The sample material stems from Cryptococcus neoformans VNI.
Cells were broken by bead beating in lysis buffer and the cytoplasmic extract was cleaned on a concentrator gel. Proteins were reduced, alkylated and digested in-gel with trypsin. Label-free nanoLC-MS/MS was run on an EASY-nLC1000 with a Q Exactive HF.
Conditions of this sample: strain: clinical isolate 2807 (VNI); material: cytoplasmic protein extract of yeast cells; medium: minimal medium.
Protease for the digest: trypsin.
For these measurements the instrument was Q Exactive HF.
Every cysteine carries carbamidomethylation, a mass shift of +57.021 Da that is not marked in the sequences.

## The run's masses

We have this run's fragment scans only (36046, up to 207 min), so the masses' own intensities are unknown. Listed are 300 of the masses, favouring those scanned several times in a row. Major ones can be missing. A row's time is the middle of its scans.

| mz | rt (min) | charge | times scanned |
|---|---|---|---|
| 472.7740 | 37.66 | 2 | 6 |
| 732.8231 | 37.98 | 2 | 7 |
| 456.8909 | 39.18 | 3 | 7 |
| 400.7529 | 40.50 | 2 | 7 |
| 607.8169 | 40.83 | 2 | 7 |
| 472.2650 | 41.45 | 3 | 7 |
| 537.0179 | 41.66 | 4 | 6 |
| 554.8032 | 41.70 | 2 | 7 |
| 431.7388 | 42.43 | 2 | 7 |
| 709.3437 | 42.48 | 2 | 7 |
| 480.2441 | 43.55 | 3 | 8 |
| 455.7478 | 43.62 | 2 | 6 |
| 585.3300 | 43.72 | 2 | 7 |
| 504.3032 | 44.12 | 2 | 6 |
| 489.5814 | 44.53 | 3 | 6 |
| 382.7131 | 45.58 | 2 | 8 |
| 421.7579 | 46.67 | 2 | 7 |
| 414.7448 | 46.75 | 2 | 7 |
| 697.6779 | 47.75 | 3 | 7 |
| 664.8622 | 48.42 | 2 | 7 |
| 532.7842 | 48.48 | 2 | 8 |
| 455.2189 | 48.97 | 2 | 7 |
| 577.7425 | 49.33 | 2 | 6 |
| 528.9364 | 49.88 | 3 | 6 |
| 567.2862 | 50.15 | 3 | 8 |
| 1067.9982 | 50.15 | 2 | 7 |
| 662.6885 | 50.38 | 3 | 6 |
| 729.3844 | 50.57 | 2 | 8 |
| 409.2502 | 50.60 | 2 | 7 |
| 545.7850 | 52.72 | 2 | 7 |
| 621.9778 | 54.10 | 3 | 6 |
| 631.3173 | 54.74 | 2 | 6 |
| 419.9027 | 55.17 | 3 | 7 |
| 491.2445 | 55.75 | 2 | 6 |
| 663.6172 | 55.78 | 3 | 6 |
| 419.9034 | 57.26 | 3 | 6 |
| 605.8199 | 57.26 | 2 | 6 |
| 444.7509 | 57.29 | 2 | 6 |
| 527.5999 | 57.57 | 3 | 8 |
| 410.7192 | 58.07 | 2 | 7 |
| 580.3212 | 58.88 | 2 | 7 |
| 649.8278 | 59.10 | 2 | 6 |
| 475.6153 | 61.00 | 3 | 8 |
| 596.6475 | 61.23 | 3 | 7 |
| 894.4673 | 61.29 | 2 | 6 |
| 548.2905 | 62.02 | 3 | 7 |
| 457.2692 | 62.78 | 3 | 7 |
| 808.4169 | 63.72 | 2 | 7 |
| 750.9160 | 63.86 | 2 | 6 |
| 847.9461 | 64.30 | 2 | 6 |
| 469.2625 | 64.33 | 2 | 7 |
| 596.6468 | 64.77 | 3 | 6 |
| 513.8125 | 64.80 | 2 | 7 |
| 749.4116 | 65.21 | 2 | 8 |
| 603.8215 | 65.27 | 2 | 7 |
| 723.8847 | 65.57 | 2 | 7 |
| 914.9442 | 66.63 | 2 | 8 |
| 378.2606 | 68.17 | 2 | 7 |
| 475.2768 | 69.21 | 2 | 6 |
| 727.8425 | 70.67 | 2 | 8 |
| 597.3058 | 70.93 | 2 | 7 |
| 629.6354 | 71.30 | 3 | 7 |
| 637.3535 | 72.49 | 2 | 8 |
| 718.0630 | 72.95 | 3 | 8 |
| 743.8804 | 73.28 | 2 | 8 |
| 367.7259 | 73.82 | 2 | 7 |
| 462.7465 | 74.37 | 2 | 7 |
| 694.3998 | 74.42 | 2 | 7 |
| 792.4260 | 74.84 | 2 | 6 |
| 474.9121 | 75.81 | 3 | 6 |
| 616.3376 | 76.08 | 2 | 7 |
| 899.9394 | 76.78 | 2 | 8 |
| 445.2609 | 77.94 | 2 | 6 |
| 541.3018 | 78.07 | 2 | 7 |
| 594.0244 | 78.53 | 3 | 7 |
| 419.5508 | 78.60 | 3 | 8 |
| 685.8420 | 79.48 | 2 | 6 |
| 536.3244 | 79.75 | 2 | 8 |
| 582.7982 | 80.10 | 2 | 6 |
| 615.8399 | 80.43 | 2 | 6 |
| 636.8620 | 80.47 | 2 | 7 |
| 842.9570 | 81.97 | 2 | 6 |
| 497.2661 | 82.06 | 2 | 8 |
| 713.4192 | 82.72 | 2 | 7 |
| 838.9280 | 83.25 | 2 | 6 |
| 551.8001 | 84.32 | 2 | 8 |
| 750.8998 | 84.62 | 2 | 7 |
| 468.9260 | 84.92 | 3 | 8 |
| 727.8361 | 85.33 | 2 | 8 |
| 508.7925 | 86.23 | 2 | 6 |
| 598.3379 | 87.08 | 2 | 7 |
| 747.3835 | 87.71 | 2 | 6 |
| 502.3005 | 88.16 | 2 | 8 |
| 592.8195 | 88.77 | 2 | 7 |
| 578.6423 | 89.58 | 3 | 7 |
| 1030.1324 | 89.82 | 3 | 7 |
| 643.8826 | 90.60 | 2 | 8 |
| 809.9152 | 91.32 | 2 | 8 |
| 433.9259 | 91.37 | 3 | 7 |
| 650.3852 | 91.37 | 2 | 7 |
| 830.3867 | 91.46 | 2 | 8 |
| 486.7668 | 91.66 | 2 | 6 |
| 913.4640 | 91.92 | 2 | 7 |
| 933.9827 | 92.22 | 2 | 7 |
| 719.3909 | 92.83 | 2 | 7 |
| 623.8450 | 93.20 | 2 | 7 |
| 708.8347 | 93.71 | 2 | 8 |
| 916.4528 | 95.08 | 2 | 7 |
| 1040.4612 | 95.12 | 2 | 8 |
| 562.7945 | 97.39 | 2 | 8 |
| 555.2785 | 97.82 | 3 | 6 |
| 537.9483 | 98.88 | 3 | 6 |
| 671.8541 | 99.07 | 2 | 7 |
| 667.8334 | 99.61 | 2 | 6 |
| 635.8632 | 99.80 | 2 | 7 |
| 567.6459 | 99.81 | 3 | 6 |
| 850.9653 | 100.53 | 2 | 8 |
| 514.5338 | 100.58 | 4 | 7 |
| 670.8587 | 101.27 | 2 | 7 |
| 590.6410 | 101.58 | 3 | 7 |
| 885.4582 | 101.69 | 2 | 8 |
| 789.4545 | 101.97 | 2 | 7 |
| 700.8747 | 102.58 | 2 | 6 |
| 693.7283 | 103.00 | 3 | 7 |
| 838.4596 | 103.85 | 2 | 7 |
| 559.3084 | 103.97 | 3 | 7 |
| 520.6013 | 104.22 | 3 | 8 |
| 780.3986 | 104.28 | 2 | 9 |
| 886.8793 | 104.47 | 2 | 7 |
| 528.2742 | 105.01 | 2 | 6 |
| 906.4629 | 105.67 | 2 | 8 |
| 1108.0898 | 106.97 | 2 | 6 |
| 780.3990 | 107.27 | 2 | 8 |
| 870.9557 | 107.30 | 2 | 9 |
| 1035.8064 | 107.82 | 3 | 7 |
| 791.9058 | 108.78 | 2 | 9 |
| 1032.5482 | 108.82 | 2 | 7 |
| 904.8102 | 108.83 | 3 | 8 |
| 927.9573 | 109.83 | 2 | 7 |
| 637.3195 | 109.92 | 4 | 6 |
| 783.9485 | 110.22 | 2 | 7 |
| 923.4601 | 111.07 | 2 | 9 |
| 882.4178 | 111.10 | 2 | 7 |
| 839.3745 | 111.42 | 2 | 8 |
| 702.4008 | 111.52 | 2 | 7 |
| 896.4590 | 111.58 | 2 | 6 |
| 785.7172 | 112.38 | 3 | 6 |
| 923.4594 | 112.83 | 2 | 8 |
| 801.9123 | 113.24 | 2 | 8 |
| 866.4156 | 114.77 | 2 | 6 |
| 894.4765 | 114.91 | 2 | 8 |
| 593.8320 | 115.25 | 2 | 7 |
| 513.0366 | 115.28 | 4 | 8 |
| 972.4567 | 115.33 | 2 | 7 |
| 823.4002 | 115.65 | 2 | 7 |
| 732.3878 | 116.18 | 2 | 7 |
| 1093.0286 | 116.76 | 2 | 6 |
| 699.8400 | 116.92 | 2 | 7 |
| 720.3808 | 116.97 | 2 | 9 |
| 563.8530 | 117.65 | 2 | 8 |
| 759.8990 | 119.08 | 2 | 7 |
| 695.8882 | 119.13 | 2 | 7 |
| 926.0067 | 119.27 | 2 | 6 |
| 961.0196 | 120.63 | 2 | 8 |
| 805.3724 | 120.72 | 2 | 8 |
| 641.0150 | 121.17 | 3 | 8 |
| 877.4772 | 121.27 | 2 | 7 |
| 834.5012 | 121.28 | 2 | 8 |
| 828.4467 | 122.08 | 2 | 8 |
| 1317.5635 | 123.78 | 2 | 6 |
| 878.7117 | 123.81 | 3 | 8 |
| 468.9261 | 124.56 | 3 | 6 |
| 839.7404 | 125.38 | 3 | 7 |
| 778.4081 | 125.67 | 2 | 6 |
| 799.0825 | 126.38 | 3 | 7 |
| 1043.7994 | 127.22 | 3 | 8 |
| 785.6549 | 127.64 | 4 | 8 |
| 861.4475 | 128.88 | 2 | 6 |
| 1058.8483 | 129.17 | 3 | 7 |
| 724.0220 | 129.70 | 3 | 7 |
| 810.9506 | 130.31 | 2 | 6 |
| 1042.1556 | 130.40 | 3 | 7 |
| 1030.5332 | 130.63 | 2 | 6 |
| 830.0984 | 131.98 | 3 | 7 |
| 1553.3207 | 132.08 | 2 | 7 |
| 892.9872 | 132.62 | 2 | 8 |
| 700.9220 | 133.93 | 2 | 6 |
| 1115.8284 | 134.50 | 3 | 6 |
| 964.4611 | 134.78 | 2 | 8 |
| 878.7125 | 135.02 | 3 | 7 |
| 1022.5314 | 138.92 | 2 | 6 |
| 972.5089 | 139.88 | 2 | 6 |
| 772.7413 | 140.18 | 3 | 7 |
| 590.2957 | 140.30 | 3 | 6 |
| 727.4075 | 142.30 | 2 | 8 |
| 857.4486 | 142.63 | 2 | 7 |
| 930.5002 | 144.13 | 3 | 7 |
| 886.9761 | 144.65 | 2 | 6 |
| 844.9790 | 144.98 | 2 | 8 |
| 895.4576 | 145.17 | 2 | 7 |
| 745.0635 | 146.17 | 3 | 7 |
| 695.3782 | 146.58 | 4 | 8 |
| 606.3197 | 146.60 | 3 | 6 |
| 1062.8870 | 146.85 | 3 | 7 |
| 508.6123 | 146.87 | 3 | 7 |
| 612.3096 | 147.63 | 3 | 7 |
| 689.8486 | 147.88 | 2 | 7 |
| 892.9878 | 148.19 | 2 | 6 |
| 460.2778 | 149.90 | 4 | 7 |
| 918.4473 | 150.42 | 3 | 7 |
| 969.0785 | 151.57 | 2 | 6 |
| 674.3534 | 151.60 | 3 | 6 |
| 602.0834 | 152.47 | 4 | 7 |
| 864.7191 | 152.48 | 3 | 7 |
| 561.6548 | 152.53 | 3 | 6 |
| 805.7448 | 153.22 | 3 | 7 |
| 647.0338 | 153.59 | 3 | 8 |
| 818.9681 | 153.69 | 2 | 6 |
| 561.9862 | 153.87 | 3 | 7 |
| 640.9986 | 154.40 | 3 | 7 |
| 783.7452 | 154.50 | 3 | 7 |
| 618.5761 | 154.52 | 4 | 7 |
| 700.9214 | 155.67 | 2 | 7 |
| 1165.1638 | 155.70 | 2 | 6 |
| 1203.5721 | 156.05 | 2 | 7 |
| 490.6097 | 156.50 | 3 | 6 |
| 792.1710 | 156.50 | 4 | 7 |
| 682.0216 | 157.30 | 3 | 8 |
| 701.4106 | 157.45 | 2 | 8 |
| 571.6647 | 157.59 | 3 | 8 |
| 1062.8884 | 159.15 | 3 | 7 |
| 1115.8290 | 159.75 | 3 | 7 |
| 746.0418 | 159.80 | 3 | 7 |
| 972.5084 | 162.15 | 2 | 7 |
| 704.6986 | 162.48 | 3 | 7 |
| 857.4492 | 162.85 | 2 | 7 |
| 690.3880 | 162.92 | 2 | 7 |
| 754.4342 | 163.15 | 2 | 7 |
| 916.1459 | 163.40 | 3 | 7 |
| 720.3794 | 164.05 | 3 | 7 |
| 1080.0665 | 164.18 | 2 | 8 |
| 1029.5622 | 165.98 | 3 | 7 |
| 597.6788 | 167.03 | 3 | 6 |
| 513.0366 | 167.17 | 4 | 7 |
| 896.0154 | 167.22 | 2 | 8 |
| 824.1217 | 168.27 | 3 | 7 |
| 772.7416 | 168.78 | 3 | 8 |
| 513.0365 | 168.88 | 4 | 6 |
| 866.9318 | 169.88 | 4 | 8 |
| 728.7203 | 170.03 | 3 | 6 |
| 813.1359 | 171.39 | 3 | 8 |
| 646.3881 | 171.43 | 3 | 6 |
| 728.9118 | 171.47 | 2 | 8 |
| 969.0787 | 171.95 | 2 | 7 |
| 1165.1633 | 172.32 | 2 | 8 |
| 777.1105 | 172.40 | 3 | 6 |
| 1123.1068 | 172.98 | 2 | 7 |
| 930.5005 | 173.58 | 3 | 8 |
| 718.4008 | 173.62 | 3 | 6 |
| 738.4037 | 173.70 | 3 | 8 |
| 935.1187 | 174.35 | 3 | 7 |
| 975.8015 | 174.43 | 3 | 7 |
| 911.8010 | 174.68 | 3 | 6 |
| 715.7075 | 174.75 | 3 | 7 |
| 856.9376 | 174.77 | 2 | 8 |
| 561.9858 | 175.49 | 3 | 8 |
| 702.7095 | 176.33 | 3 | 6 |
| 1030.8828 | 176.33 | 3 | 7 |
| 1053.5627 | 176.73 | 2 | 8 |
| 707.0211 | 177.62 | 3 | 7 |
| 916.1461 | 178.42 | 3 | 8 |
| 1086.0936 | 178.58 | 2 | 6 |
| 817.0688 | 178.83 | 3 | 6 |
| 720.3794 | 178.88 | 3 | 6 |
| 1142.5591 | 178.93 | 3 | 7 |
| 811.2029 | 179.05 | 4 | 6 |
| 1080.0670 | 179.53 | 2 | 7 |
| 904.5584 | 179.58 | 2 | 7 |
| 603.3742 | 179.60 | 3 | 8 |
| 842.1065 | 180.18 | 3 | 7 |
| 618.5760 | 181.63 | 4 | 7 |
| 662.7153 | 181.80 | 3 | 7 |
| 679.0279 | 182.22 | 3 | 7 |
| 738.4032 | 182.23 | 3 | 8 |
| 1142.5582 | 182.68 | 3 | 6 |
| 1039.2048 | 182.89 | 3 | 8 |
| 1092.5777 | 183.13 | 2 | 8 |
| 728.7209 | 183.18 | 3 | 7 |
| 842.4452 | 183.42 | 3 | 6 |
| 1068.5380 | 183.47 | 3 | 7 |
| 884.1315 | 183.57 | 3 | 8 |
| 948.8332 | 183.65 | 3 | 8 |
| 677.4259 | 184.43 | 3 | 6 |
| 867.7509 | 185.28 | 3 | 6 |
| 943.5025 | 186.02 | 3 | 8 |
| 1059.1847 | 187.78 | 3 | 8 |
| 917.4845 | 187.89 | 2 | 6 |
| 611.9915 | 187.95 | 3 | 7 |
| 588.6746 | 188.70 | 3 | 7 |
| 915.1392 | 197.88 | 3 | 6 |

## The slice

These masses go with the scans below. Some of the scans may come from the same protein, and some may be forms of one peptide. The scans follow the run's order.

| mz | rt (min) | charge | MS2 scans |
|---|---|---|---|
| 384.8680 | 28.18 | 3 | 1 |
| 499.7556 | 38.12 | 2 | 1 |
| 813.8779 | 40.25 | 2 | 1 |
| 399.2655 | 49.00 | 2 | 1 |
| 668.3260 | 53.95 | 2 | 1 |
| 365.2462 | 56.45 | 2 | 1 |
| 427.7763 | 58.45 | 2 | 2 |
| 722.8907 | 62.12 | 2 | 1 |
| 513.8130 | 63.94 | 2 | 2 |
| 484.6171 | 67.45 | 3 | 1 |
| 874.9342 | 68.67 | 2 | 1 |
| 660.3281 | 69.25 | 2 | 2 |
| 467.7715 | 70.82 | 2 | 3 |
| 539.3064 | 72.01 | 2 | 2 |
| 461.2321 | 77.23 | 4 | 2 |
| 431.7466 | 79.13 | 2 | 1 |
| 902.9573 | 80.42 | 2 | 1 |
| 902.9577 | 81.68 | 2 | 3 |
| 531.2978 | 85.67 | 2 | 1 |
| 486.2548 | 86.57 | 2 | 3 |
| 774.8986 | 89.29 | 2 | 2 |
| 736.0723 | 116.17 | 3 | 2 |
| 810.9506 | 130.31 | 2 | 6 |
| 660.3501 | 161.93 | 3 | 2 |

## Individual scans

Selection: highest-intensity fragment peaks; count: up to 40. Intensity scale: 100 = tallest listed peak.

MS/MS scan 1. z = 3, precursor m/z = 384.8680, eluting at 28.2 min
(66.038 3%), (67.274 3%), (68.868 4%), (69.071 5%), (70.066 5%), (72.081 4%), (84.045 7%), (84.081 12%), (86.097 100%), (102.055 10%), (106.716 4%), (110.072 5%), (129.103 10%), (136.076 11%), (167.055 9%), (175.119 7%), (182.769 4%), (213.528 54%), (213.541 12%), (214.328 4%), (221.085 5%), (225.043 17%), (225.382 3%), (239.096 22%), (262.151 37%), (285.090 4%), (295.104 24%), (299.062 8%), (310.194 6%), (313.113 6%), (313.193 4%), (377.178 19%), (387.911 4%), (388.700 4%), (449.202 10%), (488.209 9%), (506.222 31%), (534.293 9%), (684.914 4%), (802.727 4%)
Peptide call: IKEYIEDSR
Estimated confidence: fairly high
Explained peaks:
y1 +R: 175.119
y2 +S: 262.151
y3 +D: 377.178
y4 +E: 506.222
b4: 534.293
y4-H2O: 488.209
imm(E-H2O): 84.045
imm(K-NH3): 84.081
imm(L/I): 86.097
imm(E): 102.055
imm(Y): 136.076

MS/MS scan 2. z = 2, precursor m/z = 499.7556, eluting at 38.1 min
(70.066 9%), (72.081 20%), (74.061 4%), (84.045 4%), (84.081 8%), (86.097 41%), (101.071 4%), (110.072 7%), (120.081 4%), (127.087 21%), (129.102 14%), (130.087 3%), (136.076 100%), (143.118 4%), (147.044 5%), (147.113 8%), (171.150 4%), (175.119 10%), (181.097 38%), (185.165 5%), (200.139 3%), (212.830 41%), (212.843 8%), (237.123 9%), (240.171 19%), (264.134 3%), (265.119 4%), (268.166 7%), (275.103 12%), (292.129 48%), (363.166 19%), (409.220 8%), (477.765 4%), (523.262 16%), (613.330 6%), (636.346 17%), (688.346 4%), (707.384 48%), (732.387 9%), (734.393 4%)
Peptide call: YQAINAYR
Estimated confidence: high
Explained peaks:
y1 +R: 175.119
y3 +AY: 409.220
y4 +N: 523.262
y5 +I: 636.346
y6 +A: 707.384
b2 +YQ: 292.129
b3 +A: 363.166
b2-NH3: 275.103
a2: 264.134
imm(Q-NH3): 84.045
imm(L/I): 86.097
imm(Q): 101.071
imm(Y): 136.076

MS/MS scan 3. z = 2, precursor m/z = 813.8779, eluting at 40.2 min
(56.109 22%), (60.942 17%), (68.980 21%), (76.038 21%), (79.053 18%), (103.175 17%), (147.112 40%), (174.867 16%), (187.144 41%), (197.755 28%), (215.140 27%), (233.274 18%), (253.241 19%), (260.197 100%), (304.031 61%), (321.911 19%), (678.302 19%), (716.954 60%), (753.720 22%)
Peptide call: TLGNDYDKTEDDIK
Estimated confidence: fairly high
Explained peaks:
y1 +K: 147.112
y2 +I: 260.197
y11(2+): 678.302
b2 +TL: 215.140
a2: 187.144

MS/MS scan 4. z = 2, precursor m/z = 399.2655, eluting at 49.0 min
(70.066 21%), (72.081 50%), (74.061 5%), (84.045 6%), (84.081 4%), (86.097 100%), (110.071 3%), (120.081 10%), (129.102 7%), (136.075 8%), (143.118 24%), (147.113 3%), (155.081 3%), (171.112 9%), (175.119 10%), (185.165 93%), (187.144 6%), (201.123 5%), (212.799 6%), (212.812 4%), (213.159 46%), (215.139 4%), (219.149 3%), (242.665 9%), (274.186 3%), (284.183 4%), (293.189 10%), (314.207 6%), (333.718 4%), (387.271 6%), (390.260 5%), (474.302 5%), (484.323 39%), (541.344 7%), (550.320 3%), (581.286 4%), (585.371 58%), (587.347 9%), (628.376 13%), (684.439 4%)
Peptide call: LVTPIVR
Estimated confidence: fairly high
Not ruled out: VITPVIR (very low)
More than one sequence is compatible with the scan.
Explained peaks, assuming the first:
y1 +R: 175.119
y2 +V: 274.186
y3 +I: 387.271
y4 +P: 484.323
y4(2+): 242.665
y5 +T: 585.371
y5(2+): 293.189
y6 +V: 684.439
b2 +LV: 213.159
b3 +T: 314.207
y5-H2O(2+): 284.183
y6-H2O(2+): 333.718
a2: 185.165
precursor-H2O(2+): 390.260
int. VT: 201.123
imm(P): 70.066
imm(V): 72.081
imm(T): 74.061
imm(L/I): 86.097

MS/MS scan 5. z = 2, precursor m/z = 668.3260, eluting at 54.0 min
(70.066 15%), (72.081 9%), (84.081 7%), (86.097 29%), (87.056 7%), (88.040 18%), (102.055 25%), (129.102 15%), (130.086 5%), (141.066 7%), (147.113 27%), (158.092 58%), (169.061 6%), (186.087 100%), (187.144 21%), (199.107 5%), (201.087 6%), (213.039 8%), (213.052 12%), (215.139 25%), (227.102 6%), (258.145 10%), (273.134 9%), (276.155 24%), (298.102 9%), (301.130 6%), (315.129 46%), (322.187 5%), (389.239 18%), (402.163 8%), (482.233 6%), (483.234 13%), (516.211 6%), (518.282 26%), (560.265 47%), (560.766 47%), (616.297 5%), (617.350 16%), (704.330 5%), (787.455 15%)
Peptide call: NAESM[Oxidation]GLVEIEK
Estimated confidence: high
Explained peaks:
y1 +K: 147.113
y2 +E: 276.155
y3 +I: 389.239
y4 +E: 518.282
y5 +V: 617.350
y7 +GL: 787.455
b2 +NA: 186.087
b3 +E: 315.129
b4 +S: 402.163
y1-H2O: 129.102
y1-NH3: 130.086
y2-H2O: 258.145
b2-NH3: 169.061
b3-NH3: 298.102
a1: 87.056
a2: 158.092
int. AE: 201.087
imm(V): 72.081
imm(K-NH3): 84.081
imm(L/I): 86.097
imm(E): 102.055

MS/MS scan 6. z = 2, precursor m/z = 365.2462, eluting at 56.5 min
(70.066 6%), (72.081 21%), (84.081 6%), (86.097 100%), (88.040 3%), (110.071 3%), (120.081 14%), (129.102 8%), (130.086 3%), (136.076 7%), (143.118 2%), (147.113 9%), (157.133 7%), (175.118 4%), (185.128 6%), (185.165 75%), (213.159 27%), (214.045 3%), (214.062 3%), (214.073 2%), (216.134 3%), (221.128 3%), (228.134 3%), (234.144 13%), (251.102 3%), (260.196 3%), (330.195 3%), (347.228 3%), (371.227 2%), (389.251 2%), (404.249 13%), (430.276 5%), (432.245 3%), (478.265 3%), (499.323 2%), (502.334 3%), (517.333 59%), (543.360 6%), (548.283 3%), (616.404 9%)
Peptide call: LVLGLSK
Estimated confidence: high
Explained peaks:
y1 +K: 147.113
y2 +S: 234.144
y3 +L: 347.228
y4 +G: 404.249
y5 +L: 517.333
y6 +V: 616.404
b2 +LV: 213.159
y1-H2O: 129.102
y1-NH3: 130.086
y2-H2O: 216.134
y5-H2O: 499.323
a2: 185.165
int. LGLS: 371.227
imm(V): 72.081
imm(K-NH3): 84.081
imm(L/I): 86.097

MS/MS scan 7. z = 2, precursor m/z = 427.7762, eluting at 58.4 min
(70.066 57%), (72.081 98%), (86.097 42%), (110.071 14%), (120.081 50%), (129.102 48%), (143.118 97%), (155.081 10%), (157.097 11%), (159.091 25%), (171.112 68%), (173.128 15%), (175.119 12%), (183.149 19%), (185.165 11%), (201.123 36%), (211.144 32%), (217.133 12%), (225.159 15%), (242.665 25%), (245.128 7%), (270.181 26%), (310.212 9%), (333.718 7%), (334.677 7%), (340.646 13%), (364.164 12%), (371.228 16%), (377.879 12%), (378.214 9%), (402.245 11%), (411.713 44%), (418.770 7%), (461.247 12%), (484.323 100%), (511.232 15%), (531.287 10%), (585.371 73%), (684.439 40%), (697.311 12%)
Against scan 4, this peptide measures about 57.02 Da heavier. Shared peaks include scan 4's y1, y4, y4(2+), y5 and y6. Shifted by that mass: scan 4's b2 to 270.181 (b3 here), b3 to 371.228 (b4 here).
Peptide call: GLVTPIVR
Estimated confidence: high
Explained peaks:
y1 +R: 175.119
y4 +PIV: 484.323
y4(2+): 242.665
y5 +T: 585.371
y6 +V: 684.439
b2 +GL: 171.112
b3 +V: 270.181
b4 +T: 371.228
y6-H2O(2+): 333.718
a2: 143.118
precursor-H2O(2+): 418.770
int. VT-CO: 173.128
int. PI-CO: 183.149
int. VT: 201.123
int. PI: 211.144
int. PIV: 310.212
imm(P): 70.066
imm(V): 72.081
imm(L/I): 86.097

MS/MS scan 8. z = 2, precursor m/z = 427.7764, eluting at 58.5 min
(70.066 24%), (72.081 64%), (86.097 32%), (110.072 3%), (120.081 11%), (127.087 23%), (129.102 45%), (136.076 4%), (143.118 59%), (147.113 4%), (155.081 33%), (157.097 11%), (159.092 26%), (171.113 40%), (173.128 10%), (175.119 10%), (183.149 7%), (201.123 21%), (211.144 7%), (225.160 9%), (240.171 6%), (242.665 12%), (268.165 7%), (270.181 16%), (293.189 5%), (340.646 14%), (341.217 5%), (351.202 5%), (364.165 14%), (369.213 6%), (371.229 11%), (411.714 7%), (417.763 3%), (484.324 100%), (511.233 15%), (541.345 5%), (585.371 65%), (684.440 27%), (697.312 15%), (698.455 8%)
The same precursor as scan 7 and at about the same time. Shared peaks include that scan's b2, b3, b4, y1, y4, y4(2+), y5 and y6.
Peptide call: GLVTPIVR
Estimated confidence: high
Explained peaks:
y1 +R: 175.119
y4 +PIV: 484.324
y4(2+): 242.665
y5 +T: 585.371
y5(2+): 293.189
y6 +V: 684.440
b2 +GL: 171.113
b3 +V: 270.181
b4 +T: 371.229
a2: 143.118
int. VT-CO: 173.128
int. PI-CO: 183.149
int. VT: 201.123
int. PI: 211.144
imm(P): 70.066
imm(V): 72.081
imm(L/I): 86.097

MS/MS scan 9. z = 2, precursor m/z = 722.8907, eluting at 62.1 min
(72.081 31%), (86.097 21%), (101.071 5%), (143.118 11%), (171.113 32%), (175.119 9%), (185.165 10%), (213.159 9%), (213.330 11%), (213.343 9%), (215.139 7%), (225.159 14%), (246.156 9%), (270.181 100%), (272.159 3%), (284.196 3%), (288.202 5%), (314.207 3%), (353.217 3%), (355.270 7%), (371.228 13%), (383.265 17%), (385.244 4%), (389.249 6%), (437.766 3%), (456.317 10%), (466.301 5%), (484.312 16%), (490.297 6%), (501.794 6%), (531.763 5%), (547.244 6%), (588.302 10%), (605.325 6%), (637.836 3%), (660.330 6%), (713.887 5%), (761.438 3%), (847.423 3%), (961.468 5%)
Peptide call: GIVLTGGNQDTTLR
Estimated confidence: high
Explained peaks:
y1 +R: 175.119
y2 +L: 288.202
y3 +T: 389.249
y4 +T: 490.297
y5 +D: 605.325
y7 +NQ: 847.423
y9 +GG: 961.468
y10(2+) +T: 531.763
y11(2+) +L: 588.302
y12(2+) +V: 637.836
b2 +GI: 171.113
b3 +V: 270.181
b4 +L: 383.265
b5 +T: 484.312
b5-H2O: 466.301
a2: 143.118
a4: 355.270
a5: 456.317
precursor-H2O(2+): 713.887
int. IV-CO: 185.165
int. IV: 213.159
int. LT: 215.139
int. LTG: 272.159
int. VLT: 314.207
int. VLTG: 371.228
imm(V): 72.081
imm(L/I): 86.097
imm(Q): 101.071

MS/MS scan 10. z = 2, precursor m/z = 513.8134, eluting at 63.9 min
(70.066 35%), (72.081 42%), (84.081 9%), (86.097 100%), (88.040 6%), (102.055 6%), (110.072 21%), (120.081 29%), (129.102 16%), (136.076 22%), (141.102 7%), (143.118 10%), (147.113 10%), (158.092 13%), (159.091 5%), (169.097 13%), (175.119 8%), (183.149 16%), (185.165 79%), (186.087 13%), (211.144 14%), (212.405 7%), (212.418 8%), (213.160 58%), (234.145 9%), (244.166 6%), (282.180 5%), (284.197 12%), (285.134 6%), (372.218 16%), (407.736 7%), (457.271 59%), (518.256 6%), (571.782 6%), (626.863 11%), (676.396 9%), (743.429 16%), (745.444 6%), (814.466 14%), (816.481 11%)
Peptide call: LPASLLTSPK
Estimated confidence: fairly high
Explained peaks:
y1 +K: 147.113
y2 +P: 244.166
y7: 745.444
y8 +A: 816.481
y9(2+) +P: 457.271
b2 +LP: 211.144
b3 +A: 282.180
y1-H2O: 129.102
a2: 183.149
imm(P): 70.066
imm(K-NH3): 84.081
imm(L/I): 86.097

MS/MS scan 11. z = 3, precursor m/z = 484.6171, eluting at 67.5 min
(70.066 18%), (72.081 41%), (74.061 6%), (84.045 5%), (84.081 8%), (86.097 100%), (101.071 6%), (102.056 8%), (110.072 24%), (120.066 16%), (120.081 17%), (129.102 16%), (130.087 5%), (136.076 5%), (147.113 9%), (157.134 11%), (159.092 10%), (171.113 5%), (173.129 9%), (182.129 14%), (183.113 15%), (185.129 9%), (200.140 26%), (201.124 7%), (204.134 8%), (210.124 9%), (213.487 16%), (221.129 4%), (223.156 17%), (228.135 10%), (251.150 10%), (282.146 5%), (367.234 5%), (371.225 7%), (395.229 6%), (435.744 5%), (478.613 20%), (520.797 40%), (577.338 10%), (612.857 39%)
Peptide call: QVALAVEEAIRPR
Estimated confidence: fairly high
Explained peaks:
y6(2+): 371.225
y7(2+) +E: 435.744
y9(2+) +AV: 520.797
y10(2+) +L: 577.338
y11(2+) +A: 612.857
b2 +QV: 228.135
b2-H2O: 210.124
b3-NH3: 282.146
b4-NH3: 395.229
a1: 101.071
a2: 200.140
precursor-H2O(3+): 478.613
int. AL-CO: 157.134
int. VA: 171.113
int. AL: 185.129
imm(P): 70.066
imm(V): 72.081
imm(E-H2O): 84.045
imm(L/I): 86.097
imm(E): 102.056

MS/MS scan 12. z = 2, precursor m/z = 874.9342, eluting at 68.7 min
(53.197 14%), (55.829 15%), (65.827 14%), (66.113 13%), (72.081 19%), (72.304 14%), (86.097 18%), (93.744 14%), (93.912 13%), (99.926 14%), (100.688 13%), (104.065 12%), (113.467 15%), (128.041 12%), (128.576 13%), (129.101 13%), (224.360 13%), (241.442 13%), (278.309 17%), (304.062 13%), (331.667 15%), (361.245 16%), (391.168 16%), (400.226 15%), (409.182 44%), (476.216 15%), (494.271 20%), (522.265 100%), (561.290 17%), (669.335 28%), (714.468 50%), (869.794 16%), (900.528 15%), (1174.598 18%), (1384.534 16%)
Peptide call: SPSHLFEAPIYTSSGR
Estimated confidence: low
Explained peaks:
b4: 409.182
b5 +L: 522.265
b6 +F: 669.335
b4-H2O: 391.168
a5: 494.271
imm(L/I): 86.097

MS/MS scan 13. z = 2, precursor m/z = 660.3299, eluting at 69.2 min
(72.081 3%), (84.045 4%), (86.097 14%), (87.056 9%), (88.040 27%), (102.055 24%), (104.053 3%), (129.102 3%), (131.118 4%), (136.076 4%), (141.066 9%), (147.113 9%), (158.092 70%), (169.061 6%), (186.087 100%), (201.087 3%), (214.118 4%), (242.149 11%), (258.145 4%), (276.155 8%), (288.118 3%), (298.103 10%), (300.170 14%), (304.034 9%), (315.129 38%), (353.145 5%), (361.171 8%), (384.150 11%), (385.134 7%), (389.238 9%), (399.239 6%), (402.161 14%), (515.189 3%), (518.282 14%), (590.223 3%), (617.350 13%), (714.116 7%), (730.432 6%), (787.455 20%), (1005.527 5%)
Compared with scan 5, the neutral mass is about 15.99 Da lighter. Shared peaks include that scan's b3, b4, y1, y2, y3, y4, y5 and y7.
Peptide call: NAESMGLVEIEK
Estimated confidence: high
Explained peaks:
y1 +K: 147.113
y2 +E: 276.155
y3 +I: 389.238
y4 +E: 518.282
y5 +V: 617.350
y6 +L: 730.432
y7 +G: 787.455
y9 +SM: 1005.527
b2 +NA: 186.087
b3 +E: 315.129
b4 +S: 402.161
b6 +MG: 590.223
y1-H2O: 129.102
y2-H2O: 258.145
b2-NH3: 169.061
b3-NH3: 298.103
b4-H2O: 384.150
b4-NH3: 385.134
b5-H2O: 515.189
a1: 87.056
a2: 158.092
int. AE: 201.087
int. AES: 288.118
imm(V): 72.081
imm(E-H2O): 84.045
imm(L/I): 86.097
imm(E): 102.055
imm(M): 104.053

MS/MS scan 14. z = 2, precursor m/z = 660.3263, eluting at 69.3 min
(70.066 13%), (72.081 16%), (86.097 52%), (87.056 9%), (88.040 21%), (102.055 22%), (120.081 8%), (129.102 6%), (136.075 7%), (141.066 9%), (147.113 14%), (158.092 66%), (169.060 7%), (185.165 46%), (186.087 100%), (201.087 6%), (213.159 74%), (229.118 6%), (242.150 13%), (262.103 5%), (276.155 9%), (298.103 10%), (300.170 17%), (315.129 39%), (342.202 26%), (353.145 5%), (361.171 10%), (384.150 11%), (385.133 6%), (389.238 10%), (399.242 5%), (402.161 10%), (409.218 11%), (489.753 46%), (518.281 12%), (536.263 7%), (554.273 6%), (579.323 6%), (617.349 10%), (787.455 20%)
The same precursor as scan 13 and at about the same time. Shared peaks include scan 13's b3, b4, y1, y2, y3, y4, y5 and y7.
Peptide call: NAESMGLVEIEK
Estimated confidence: high
Explained peaks:
y1 +K: 147.113
y2 +E: 276.155
y3 +I: 389.238
y4 +E: 518.281
y5 +V: 617.349
y7 +GL: 787.455
b2 +NA: 186.087
b3 +E: 315.129
b4 +S: 402.161
y1-H2O: 129.102
b2-NH3: 169.060
b3-NH3: 298.103
b4-H2O: 384.150
b4-NH3: 385.133
a1: 87.056
a2: 158.092
int. LV-CO: 185.165
int. AE: 201.087
int. LV: 213.159
int. VE: 229.118
int. LVE: 342.202
imm(V): 72.081
imm(L/I): 86.097
imm(E): 102.055

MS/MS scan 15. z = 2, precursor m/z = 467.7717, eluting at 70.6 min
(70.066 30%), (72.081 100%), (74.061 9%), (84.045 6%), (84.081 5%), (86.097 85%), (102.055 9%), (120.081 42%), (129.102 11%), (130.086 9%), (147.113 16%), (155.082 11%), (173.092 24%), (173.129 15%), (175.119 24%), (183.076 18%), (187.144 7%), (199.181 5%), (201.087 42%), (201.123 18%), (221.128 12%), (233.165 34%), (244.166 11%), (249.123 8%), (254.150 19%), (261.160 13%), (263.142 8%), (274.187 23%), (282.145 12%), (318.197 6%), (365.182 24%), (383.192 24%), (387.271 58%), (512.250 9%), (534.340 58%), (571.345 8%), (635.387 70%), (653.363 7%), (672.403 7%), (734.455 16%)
Peptide call: EAVTFLVR
Estimated confidence: high
Explained peaks:
y1 +R: 175.119
y2 +V: 274.187
y3 +L: 387.271
y4 +F: 534.340
y5 +T: 635.387
y5(2+): 318.197
y6 +V: 734.455
b2 +EA: 201.087
b2-H2O: 183.076
b3-H2O: 282.145
b4-H2O: 383.192
a1: 102.055
a2: 173.092
int. VT-CO: 173.129
int. VT: 201.123
int. TF-CO: 221.128
int. FL-CO: 233.165
int. TF: 249.123
int. FL: 261.160
imm(V): 72.081
imm(T): 74.061
imm(E-H2O): 84.045
imm(L/I): 86.097
imm(F): 120.081

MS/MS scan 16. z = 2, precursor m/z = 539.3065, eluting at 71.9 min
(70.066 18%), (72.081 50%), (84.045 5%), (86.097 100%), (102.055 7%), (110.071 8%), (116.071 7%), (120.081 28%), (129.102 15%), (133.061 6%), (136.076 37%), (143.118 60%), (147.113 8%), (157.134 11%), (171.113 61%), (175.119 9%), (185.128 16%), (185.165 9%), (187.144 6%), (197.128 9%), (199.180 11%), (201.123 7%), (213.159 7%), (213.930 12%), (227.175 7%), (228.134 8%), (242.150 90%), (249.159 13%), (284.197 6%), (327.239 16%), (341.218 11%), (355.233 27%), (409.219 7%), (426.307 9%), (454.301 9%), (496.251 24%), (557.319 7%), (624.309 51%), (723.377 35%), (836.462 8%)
Peptide call: GLALVQSSFR
Estimated confidence: high
Explained peaks:
y1 +R: 175.119
y3 +SF: 409.219
y4 +S: 496.251
y5 +Q: 624.309
y6 +V: 723.377
y7 +L: 836.462
b2 +GL: 171.113
b3 +A: 242.150
b4 +L: 355.233
b5 +V: 454.301
a2: 143.118
a4: 327.239
a5: 426.307
int. LA-CO: 157.134
int. LA: 185.128
int. LV-CO: 185.165
int. LV: 213.159
int. VQ: 228.134
int. ALV: 284.197
int. LVQ: 341.218
imm(V): 72.081
imm(Q-NH3): 84.045
imm(L/I): 86.097
imm(F): 120.081

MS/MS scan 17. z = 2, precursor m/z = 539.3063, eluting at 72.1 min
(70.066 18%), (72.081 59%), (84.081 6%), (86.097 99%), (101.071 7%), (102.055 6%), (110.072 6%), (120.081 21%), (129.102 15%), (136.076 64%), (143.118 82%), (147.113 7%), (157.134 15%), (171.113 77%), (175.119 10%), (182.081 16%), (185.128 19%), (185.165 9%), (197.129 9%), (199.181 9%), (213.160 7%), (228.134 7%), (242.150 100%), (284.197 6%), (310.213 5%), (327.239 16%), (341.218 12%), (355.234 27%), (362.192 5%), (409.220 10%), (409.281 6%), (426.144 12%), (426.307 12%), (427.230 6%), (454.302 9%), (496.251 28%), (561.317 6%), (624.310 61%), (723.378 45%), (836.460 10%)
The same precursor as scan 16 and at about the same time. Shared peaks include that scan's b4, b5, y1, y3, y4, y5, y6 and y7.
Peptide call: GLALVQSSFR
Estimated confidence: high
Explained peaks:
y1 +R: 175.119
y3 +SF: 409.220
y4 +S: 496.251
y5 +Q: 624.310
y6 +V: 723.378
y6(2+): 362.192
y7 +L: 836.460
b2 +GL: 171.113
b3 +A: 242.150
b4 +L: 355.234
b5 +V: 454.302
a2: 143.118
a4: 327.239
a5: 426.307
int. LA-CO: 157.134
int. LA: 185.128
int. LV-CO: 185.165
int. LV: 213.160
int. VQ: 228.134
int. ALV: 284.197
int. LVQ: 341.218
imm(V): 72.081
imm(L/I): 86.097
imm(Q): 101.071
imm(F): 120.081

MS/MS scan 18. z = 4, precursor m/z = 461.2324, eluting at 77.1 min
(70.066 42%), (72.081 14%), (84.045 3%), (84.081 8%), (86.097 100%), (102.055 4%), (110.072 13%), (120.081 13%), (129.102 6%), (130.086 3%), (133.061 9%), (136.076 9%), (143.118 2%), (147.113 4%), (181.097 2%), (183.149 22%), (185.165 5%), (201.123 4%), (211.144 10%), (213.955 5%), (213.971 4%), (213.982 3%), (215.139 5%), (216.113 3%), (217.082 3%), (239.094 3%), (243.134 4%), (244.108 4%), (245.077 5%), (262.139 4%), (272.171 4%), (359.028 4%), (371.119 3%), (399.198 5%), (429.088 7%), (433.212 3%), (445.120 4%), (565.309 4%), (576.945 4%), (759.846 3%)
Peptide call: LPIEVFHYSDELHDK
Estimated confidence: fairly high
Explained peaks:
y1 +K: 147.113
y2 +D: 262.139
y3 +H: 399.198
y12(2+): 759.846
y14(3+) +PI: 576.945
b2 +LP: 211.144
y1-H2O: 129.102
y1-NH3: 130.086
a2: 183.149
int. IE-CO: 215.139
int. DE-CO: 217.082
int. IE: 243.134
int. DE: 245.077
imm(P): 70.066
imm(V): 72.081
imm(E-H2O): 84.045
imm(K-NH3): 84.081
imm(L/I): 86.097
imm(E): 102.055
imm(H): 110.072
imm(F): 120.081
imm(Y): 136.076

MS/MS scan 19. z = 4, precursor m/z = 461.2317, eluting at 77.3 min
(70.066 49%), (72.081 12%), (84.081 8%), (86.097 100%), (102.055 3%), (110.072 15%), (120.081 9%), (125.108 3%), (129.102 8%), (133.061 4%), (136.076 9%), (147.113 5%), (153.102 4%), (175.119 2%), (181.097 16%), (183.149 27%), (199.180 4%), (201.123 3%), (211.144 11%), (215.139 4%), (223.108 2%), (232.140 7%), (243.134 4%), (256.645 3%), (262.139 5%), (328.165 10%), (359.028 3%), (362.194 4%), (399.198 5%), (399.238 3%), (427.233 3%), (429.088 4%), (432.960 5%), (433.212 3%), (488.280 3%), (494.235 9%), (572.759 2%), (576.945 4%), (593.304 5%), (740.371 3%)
Same precursor as scan 18 and at about the same time. The peaks in common include scan 18's b2, y1, y2, y3 and y14(3+).
Peptide call: LPIEVFHYSDELHDK
Estimated confidence: fairly high
Explained peaks:
y1 +K: 147.113
y2 +D: 262.139
y3 +H: 399.198
y4(2+) +L: 256.645
y14(3+): 576.945
y14(4+): 432.960
b2 +LP: 211.144
y1-H2O: 129.102
a2: 183.149
int. IE-CO: 215.139
int. IE: 243.134
imm(P): 70.066
imm(V): 72.081
imm(K-NH3): 84.081
imm(L/I): 86.097
imm(E): 102.055
imm(H): 110.072
imm(F): 120.081
imm(Y): 136.076
y14(4+) 13C: 433.212

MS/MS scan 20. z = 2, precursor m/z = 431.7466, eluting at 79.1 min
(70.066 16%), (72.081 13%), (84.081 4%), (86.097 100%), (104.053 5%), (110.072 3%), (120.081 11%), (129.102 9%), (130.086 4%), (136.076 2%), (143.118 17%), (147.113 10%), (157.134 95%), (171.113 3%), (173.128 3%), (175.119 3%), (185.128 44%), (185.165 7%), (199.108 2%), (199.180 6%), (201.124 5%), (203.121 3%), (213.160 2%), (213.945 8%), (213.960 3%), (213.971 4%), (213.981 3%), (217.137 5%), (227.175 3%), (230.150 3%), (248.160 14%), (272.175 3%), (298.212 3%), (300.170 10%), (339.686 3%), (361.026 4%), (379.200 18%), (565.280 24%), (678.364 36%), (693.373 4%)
Peptide call: ALLWMTK
Estimated confidence: high
Explained peaks:
y1 +K: 147.113
y2 +T: 248.160
y3 +M: 379.200
y4 +W: 565.280
y5 +L: 678.364
y5(2+): 339.686
b2 +AL: 185.128
b3 +L: 298.212
y1-H2O: 129.102
y1-NH3: 130.086
y2-H2O: 230.150
a2: 157.134
int. LL-CO: 199.180
int. LL: 227.175
int. LW-CO: 272.175
int. LW: 300.170
imm(K-NH3): 84.081
imm(L/I): 86.097
imm(M): 104.053

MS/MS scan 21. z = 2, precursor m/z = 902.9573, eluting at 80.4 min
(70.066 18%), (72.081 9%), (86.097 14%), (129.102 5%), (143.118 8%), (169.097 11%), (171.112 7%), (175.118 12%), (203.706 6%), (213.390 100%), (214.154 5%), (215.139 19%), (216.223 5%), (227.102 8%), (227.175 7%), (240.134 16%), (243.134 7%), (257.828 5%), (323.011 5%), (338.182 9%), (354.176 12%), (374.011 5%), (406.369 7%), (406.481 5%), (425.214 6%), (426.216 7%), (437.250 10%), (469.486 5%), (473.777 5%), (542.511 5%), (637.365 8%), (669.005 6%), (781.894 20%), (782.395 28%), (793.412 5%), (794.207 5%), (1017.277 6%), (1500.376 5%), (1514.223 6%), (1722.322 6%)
Peptide call: EIPAANASIEGDSIVYR
Estimated confidence: fairly high
Explained peaks:
y1 +R: 175.118
y2 +Y: 338.182
y3 +V: 437.250
y5 +SI: 637.365
y15(2+): 781.894
b2 +EI: 243.134
a2: 215.139
int. PAA: 240.134
int. PAAN: 354.176
int. PAANA: 425.214
imm(P): 70.066
imm(V): 72.081
imm(L/I): 86.097
y15(2+) 13C: 782.395

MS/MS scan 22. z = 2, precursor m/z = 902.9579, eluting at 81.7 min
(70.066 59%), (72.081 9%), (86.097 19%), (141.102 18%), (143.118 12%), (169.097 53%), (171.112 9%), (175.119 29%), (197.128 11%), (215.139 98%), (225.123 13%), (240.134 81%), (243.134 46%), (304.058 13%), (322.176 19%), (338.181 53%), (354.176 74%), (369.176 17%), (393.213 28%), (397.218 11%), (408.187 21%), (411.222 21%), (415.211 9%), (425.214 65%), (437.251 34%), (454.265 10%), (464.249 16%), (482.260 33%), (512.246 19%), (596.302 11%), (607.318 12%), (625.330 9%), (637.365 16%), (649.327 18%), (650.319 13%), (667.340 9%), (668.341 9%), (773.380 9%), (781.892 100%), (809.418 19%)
The same precursor as scan 21. Shared peaks include that scan's b2, y1, y2, y3, y5 and y15(2+).
Peptide call: EIPAANASIEGDSIVYR
Estimated confidence: high
Explained peaks:
y1 +R: 175.119
y2 +Y: 338.181
y3 +V: 437.251
y5 +SI: 637.365
y7 +GD: 809.418
y15(2+): 781.892
b2 +EI: 243.134
b4 +PA: 411.222
b5 +A: 482.260
b6 +N: 596.302
b7 +A: 667.340
y15-NH3(2+): 773.380
b2-H2O: 225.123
b3-H2O: 322.176
b4-H2O: 393.213
b5-H2O: 464.249
b7-H2O: 649.327
b7-NH3: 650.319
a2: 215.139
a5: 454.265
int. PA-CO: 141.102
int. PA: 169.097
int. PAA: 240.134
int. PAAN: 354.176
int. PAANA: 425.214
int. PAANAS: 512.246
imm(P): 70.066
imm(V): 72.081
imm(L/I): 86.097

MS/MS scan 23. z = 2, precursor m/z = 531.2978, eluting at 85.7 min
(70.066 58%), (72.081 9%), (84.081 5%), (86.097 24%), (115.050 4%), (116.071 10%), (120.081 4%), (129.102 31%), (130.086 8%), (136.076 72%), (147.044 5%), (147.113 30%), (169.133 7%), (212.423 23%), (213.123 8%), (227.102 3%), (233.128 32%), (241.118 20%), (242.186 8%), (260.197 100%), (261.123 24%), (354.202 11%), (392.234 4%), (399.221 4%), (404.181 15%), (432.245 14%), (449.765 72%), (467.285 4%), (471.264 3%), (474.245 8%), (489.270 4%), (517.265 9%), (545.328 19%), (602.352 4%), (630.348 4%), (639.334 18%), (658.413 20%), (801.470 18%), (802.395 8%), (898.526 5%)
Peptide call: no peptide assigned

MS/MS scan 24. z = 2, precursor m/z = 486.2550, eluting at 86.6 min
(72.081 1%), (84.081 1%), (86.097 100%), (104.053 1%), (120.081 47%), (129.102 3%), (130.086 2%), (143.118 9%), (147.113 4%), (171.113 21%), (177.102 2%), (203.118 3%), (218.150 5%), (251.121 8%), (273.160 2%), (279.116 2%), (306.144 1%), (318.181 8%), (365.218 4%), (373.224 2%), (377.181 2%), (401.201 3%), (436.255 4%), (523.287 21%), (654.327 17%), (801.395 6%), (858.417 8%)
Peptide call: LGFMSAFAK
Estimated confidence: high
Explained peaks:
y1 +K: 147.113
y2 +A: 218.150
y3 +F: 365.218
y4 +A: 436.255
y5 +S: 523.287
y6 +M: 654.327
y7 +F: 801.395
y7(2+): 401.201
y8 +G: 858.417
b2 +LG: 171.113
b3 +F: 318.181
y1-H2O: 129.102
y1-NH3: 130.086
a2: 143.118
int. FM-CO: 251.121
int. FM: 279.116
int. SAF: 306.144
int. SAFA: 377.181
imm(K-NH3): 84.081
imm(L/I): 86.097
imm(M): 104.053
imm(F): 120.081

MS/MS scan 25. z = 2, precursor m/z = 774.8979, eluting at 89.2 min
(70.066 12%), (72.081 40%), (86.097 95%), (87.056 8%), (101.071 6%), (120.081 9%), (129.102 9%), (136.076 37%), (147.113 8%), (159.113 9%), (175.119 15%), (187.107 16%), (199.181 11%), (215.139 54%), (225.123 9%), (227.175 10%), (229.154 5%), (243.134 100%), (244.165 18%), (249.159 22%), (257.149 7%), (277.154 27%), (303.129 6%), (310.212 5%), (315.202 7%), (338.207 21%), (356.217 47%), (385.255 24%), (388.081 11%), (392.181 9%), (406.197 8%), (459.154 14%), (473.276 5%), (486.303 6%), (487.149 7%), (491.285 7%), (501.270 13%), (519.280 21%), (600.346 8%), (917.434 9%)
Peptide call: EIIYLDSDNTPLR
Estimated confidence: high
Explained peaks:
y1 +R: 175.119
y3 +PL: 385.255
y4 +T: 486.303
y5 +N: 600.346
y8 +DSD: 917.434
b2 +EI: 243.134
b3 +I: 356.217
b4 +Y: 519.280
b2-H2O: 225.123
b3-H2O: 338.207
b4-H2O: 501.270
a2: 215.139
a4: 491.285
int. II-CO: 199.181
int. II: 227.175
int. IY-CO: 249.159
int. IY: 277.154
int. YLD: 392.181
imm(P): 70.066
imm(L/I): 86.097
imm(N): 87.056
imm(Y): 136.076

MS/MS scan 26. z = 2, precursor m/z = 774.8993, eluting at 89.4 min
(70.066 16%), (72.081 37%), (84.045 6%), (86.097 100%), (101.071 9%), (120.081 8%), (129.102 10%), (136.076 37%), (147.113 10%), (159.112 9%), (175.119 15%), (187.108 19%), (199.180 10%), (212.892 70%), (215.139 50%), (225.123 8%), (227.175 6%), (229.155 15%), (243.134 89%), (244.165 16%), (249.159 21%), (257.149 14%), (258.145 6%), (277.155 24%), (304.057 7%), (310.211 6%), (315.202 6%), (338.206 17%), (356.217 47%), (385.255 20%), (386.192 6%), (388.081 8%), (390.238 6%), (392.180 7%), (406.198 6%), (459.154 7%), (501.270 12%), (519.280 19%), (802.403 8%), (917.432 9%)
Same precursor as scan 25 and at about the same time. The peaks in common include that scan's b2, b3, b4, y1, y3 and y8.
Peptide call: EIIYLDSDNTPLR
Estimated confidence: high
Explained peaks:
y1 +R: 175.119
y3 +PL: 385.255
y7: 802.403
y8 +D: 917.432
b2 +EI: 243.134
b3 +I: 356.217
b4 +Y: 519.280
b2-H2O: 225.123
b3-H2O: 338.206
b4-H2O: 501.270
a2: 215.139
int. II-CO: 199.180
int. II: 227.175
int. IY-CO: 249.159
int. IY: 277.155
int. IIY: 390.238
int. YLD: 392.180
imm(P): 70.066
imm(E-H2O): 84.045
imm(L/I): 86.097
imm(Y): 136.076

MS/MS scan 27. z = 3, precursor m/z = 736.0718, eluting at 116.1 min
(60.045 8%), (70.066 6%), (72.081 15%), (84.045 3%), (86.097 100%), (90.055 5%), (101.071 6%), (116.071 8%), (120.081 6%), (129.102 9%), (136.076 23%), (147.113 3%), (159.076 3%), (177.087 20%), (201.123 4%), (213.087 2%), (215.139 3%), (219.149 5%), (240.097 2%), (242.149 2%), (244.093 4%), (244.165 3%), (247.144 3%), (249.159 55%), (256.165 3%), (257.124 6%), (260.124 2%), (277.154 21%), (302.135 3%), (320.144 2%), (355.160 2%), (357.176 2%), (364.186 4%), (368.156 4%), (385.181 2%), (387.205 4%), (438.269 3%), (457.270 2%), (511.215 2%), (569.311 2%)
Relative to scan 10, this peptide measures about 1179.58 Da heavier. The peaks in common include that scan's y1, y2 and y9(2+).
Peptide call: IYSSEFPDLKLPASLLTSPK
Estimated confidence: fairly high
Explained peaks:
y1 +K: 147.113
y2 +P: 244.165
y9(2+): 457.270
b2 +IY: 277.154
b3 +S: 364.186
y1-H2O: 129.102
a2: 249.159
int. AS: 159.076
int. SL: 201.123
int. PD: 213.087
int. LT: 215.139
imm(S): 60.045
imm(P): 70.066
imm(E-H2O): 84.045
imm(L/I): 86.097
imm(F): 120.081
imm(Y): 136.076

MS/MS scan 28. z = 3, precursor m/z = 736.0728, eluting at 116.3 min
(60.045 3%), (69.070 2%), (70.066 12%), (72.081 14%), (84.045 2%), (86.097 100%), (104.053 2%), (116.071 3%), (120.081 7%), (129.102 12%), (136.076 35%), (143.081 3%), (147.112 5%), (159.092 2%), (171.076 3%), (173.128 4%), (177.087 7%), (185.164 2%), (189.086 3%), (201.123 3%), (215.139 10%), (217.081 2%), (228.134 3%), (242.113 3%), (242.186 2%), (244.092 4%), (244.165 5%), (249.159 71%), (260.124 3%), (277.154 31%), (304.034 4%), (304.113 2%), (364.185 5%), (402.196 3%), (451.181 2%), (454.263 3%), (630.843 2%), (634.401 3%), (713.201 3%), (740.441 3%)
The same precursor as scan 27 and at about the same time. The peaks in common include that scan's b2, b3, y1 and y2.
Peptide call: IYSSEFPDLKLPASLLTSPK
Estimated confidence: fairly high
Explained peaks:
y1 +K: 147.112
y2 +P: 244.165
y12(2+): 634.401
y14(2+) +PD: 740.441
b2 +IY: 277.154
b3 +S: 364.185
y1-H2O: 129.102
a2: 249.159
int. TS-H2O: 171.076
int. SL-CO: 173.128
int. TS: 189.086
int. SL: 201.123
int. LT: 215.139
int. SE: 217.081
int. LK: 242.186
int. SSE: 304.113
int. SSEF: 451.181
int. PDLK: 454.263
imm(S): 60.045
imm(P): 70.066
imm(E-H2O): 84.045
imm(L/I): 86.097
imm(F): 120.081
imm(Y): 136.076

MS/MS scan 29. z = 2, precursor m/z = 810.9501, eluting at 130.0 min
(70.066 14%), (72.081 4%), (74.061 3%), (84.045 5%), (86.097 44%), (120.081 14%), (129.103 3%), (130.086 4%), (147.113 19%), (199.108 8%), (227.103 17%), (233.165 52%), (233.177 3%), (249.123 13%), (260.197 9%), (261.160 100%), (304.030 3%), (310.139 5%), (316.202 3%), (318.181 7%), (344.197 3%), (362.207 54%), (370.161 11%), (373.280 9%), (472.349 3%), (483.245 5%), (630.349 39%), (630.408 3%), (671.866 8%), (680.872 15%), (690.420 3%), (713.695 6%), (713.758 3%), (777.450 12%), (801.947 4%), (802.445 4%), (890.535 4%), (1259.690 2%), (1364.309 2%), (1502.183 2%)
Peptide call: unknown

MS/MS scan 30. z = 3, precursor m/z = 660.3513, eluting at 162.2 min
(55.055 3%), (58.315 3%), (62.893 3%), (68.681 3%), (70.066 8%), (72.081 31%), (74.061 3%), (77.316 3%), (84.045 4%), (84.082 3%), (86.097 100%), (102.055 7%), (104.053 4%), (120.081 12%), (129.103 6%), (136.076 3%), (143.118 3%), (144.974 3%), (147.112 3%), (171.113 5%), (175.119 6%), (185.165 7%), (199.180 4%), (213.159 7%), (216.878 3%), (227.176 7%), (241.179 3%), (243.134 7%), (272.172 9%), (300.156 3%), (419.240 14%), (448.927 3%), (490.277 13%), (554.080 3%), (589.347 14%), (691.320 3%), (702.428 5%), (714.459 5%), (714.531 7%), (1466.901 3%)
Peptide call: not identified

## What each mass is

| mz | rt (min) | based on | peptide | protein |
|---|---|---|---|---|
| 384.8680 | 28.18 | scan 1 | IKEYIEDSR | dihydrolipoyllysine-residue succinyltransferase (J9VKF8) |
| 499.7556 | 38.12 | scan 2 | YQAINAYR | 26S protease regulatory subunit 10B (J9VSR2) |
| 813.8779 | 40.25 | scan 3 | TLGNDYDKTEDDIK | 26S protease regulatory subunit 10B (J9VSR2) |
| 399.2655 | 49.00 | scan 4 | LVTPIVR | dihydrolipoyllysine-residue succinyltransferase (J9VKF8) |
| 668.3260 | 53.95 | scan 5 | NAESM[Oxidation]GLVEIEK | dihydrolipoyllysine-residue succinyltransferase (J9VKF8) |
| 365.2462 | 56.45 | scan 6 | LVLGLSK | GTP cyclohydrolase 1 (J9VP96) |
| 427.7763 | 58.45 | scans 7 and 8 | GLVTPIVR | dihydrolipoyllysine-residue succinyltransferase (J9VKF8) |
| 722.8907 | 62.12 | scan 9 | GIVLTGGNQDTTLR | Alpha 1,2-mannosyltransferase (J9VFA1) |
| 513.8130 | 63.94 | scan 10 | LPASLLTSPK | Alpha 1,2-mannosyltransferase (J9VFA1) |
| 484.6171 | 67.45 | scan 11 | QVALAVEEAIRPR | GTP cyclohydrolase 1 (J9VP96) |
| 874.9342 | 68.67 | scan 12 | SPSHLFEAPIYTSSGR (only a guess) | Alpha 1,2-mannosyltransferase (J9VFA1), if the peptide is right |
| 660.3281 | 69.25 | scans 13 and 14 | NAESMGLVEIEK | dihydrolipoyllysine-residue succinyltransferase (J9VKF8) |
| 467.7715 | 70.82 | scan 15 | EAVTFLVR | dihydrolipoyllysine-residue succinyltransferase (J9VKF8) |
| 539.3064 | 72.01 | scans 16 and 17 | GLALVQSSFR | Alpha 1,2-mannosyltransferase (J9VFA1) |
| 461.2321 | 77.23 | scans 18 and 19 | LPIEVFHYSDELHDK | Alpha 1,2-mannosyltransferase (J9VFA1) |
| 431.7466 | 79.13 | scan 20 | ALLWMTK | GTP cyclohydrolase 1 (J9VP96) |
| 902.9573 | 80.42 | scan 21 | EIPAANASIEGDSIVYR | dihydrolipoyllysine-residue succinyltransferase (J9VKF8) |
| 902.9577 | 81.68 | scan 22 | EIPAANASIEGDSIVYR | dihydrolipoyllysine-residue succinyltransferase (J9VKF8) |
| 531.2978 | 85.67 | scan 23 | unlabelled | - |
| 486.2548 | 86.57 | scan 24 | LGFMSAFAK | dihydrolipoyllysine-residue succinyltransferase (J9VKF8) |
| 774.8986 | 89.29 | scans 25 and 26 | EIIYLDSDNTPLR | Alpha 1,2-mannosyltransferase (J9VFA1) |
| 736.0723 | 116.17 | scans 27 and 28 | IYSSEFPDLKLPASLLTSPK | Alpha 1,2-mannosyltransferase (J9VFA1) |
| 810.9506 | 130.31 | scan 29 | unlabelled | - |
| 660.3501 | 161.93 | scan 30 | unlabelled | - |

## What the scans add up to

- Scans 1, 4, 5, 7, 8, 13, 14, 15, 21, 22 and 24: 7 peptides of dihydrolipoyllysine-residue succinyltransferase (CNAG_03596, J9VKF8). These scans cover residues 281-289, 297-313, 327-346 and 432-448 of its 456 residues.
- Scans 2 and 3: 2 peptides of 26S protease regulatory subunit 10B (CNAG_04906, J9VSR2). These scans cover residues 22-29 and 51-64 of its 405 residues.
- Scans 6, 11 and 20: 3 peptides of GTP cyclohydrolase 1 (CNAG_04010, J9VP96). These scans cover residues 280-286, 340-346 and 367-379 of its 435 residues.
- Scans 9, 10, 16, 17, 18, 19, 25, 26, 27 and 28: 6 peptides of Alpha 1,2-mannosyltransferase (CNAG_06782, J9VFA1). These scans cover residues 73-92, 185-198, 213-227 and 260-282 of its 529 residues. Scan 12 may belong here too.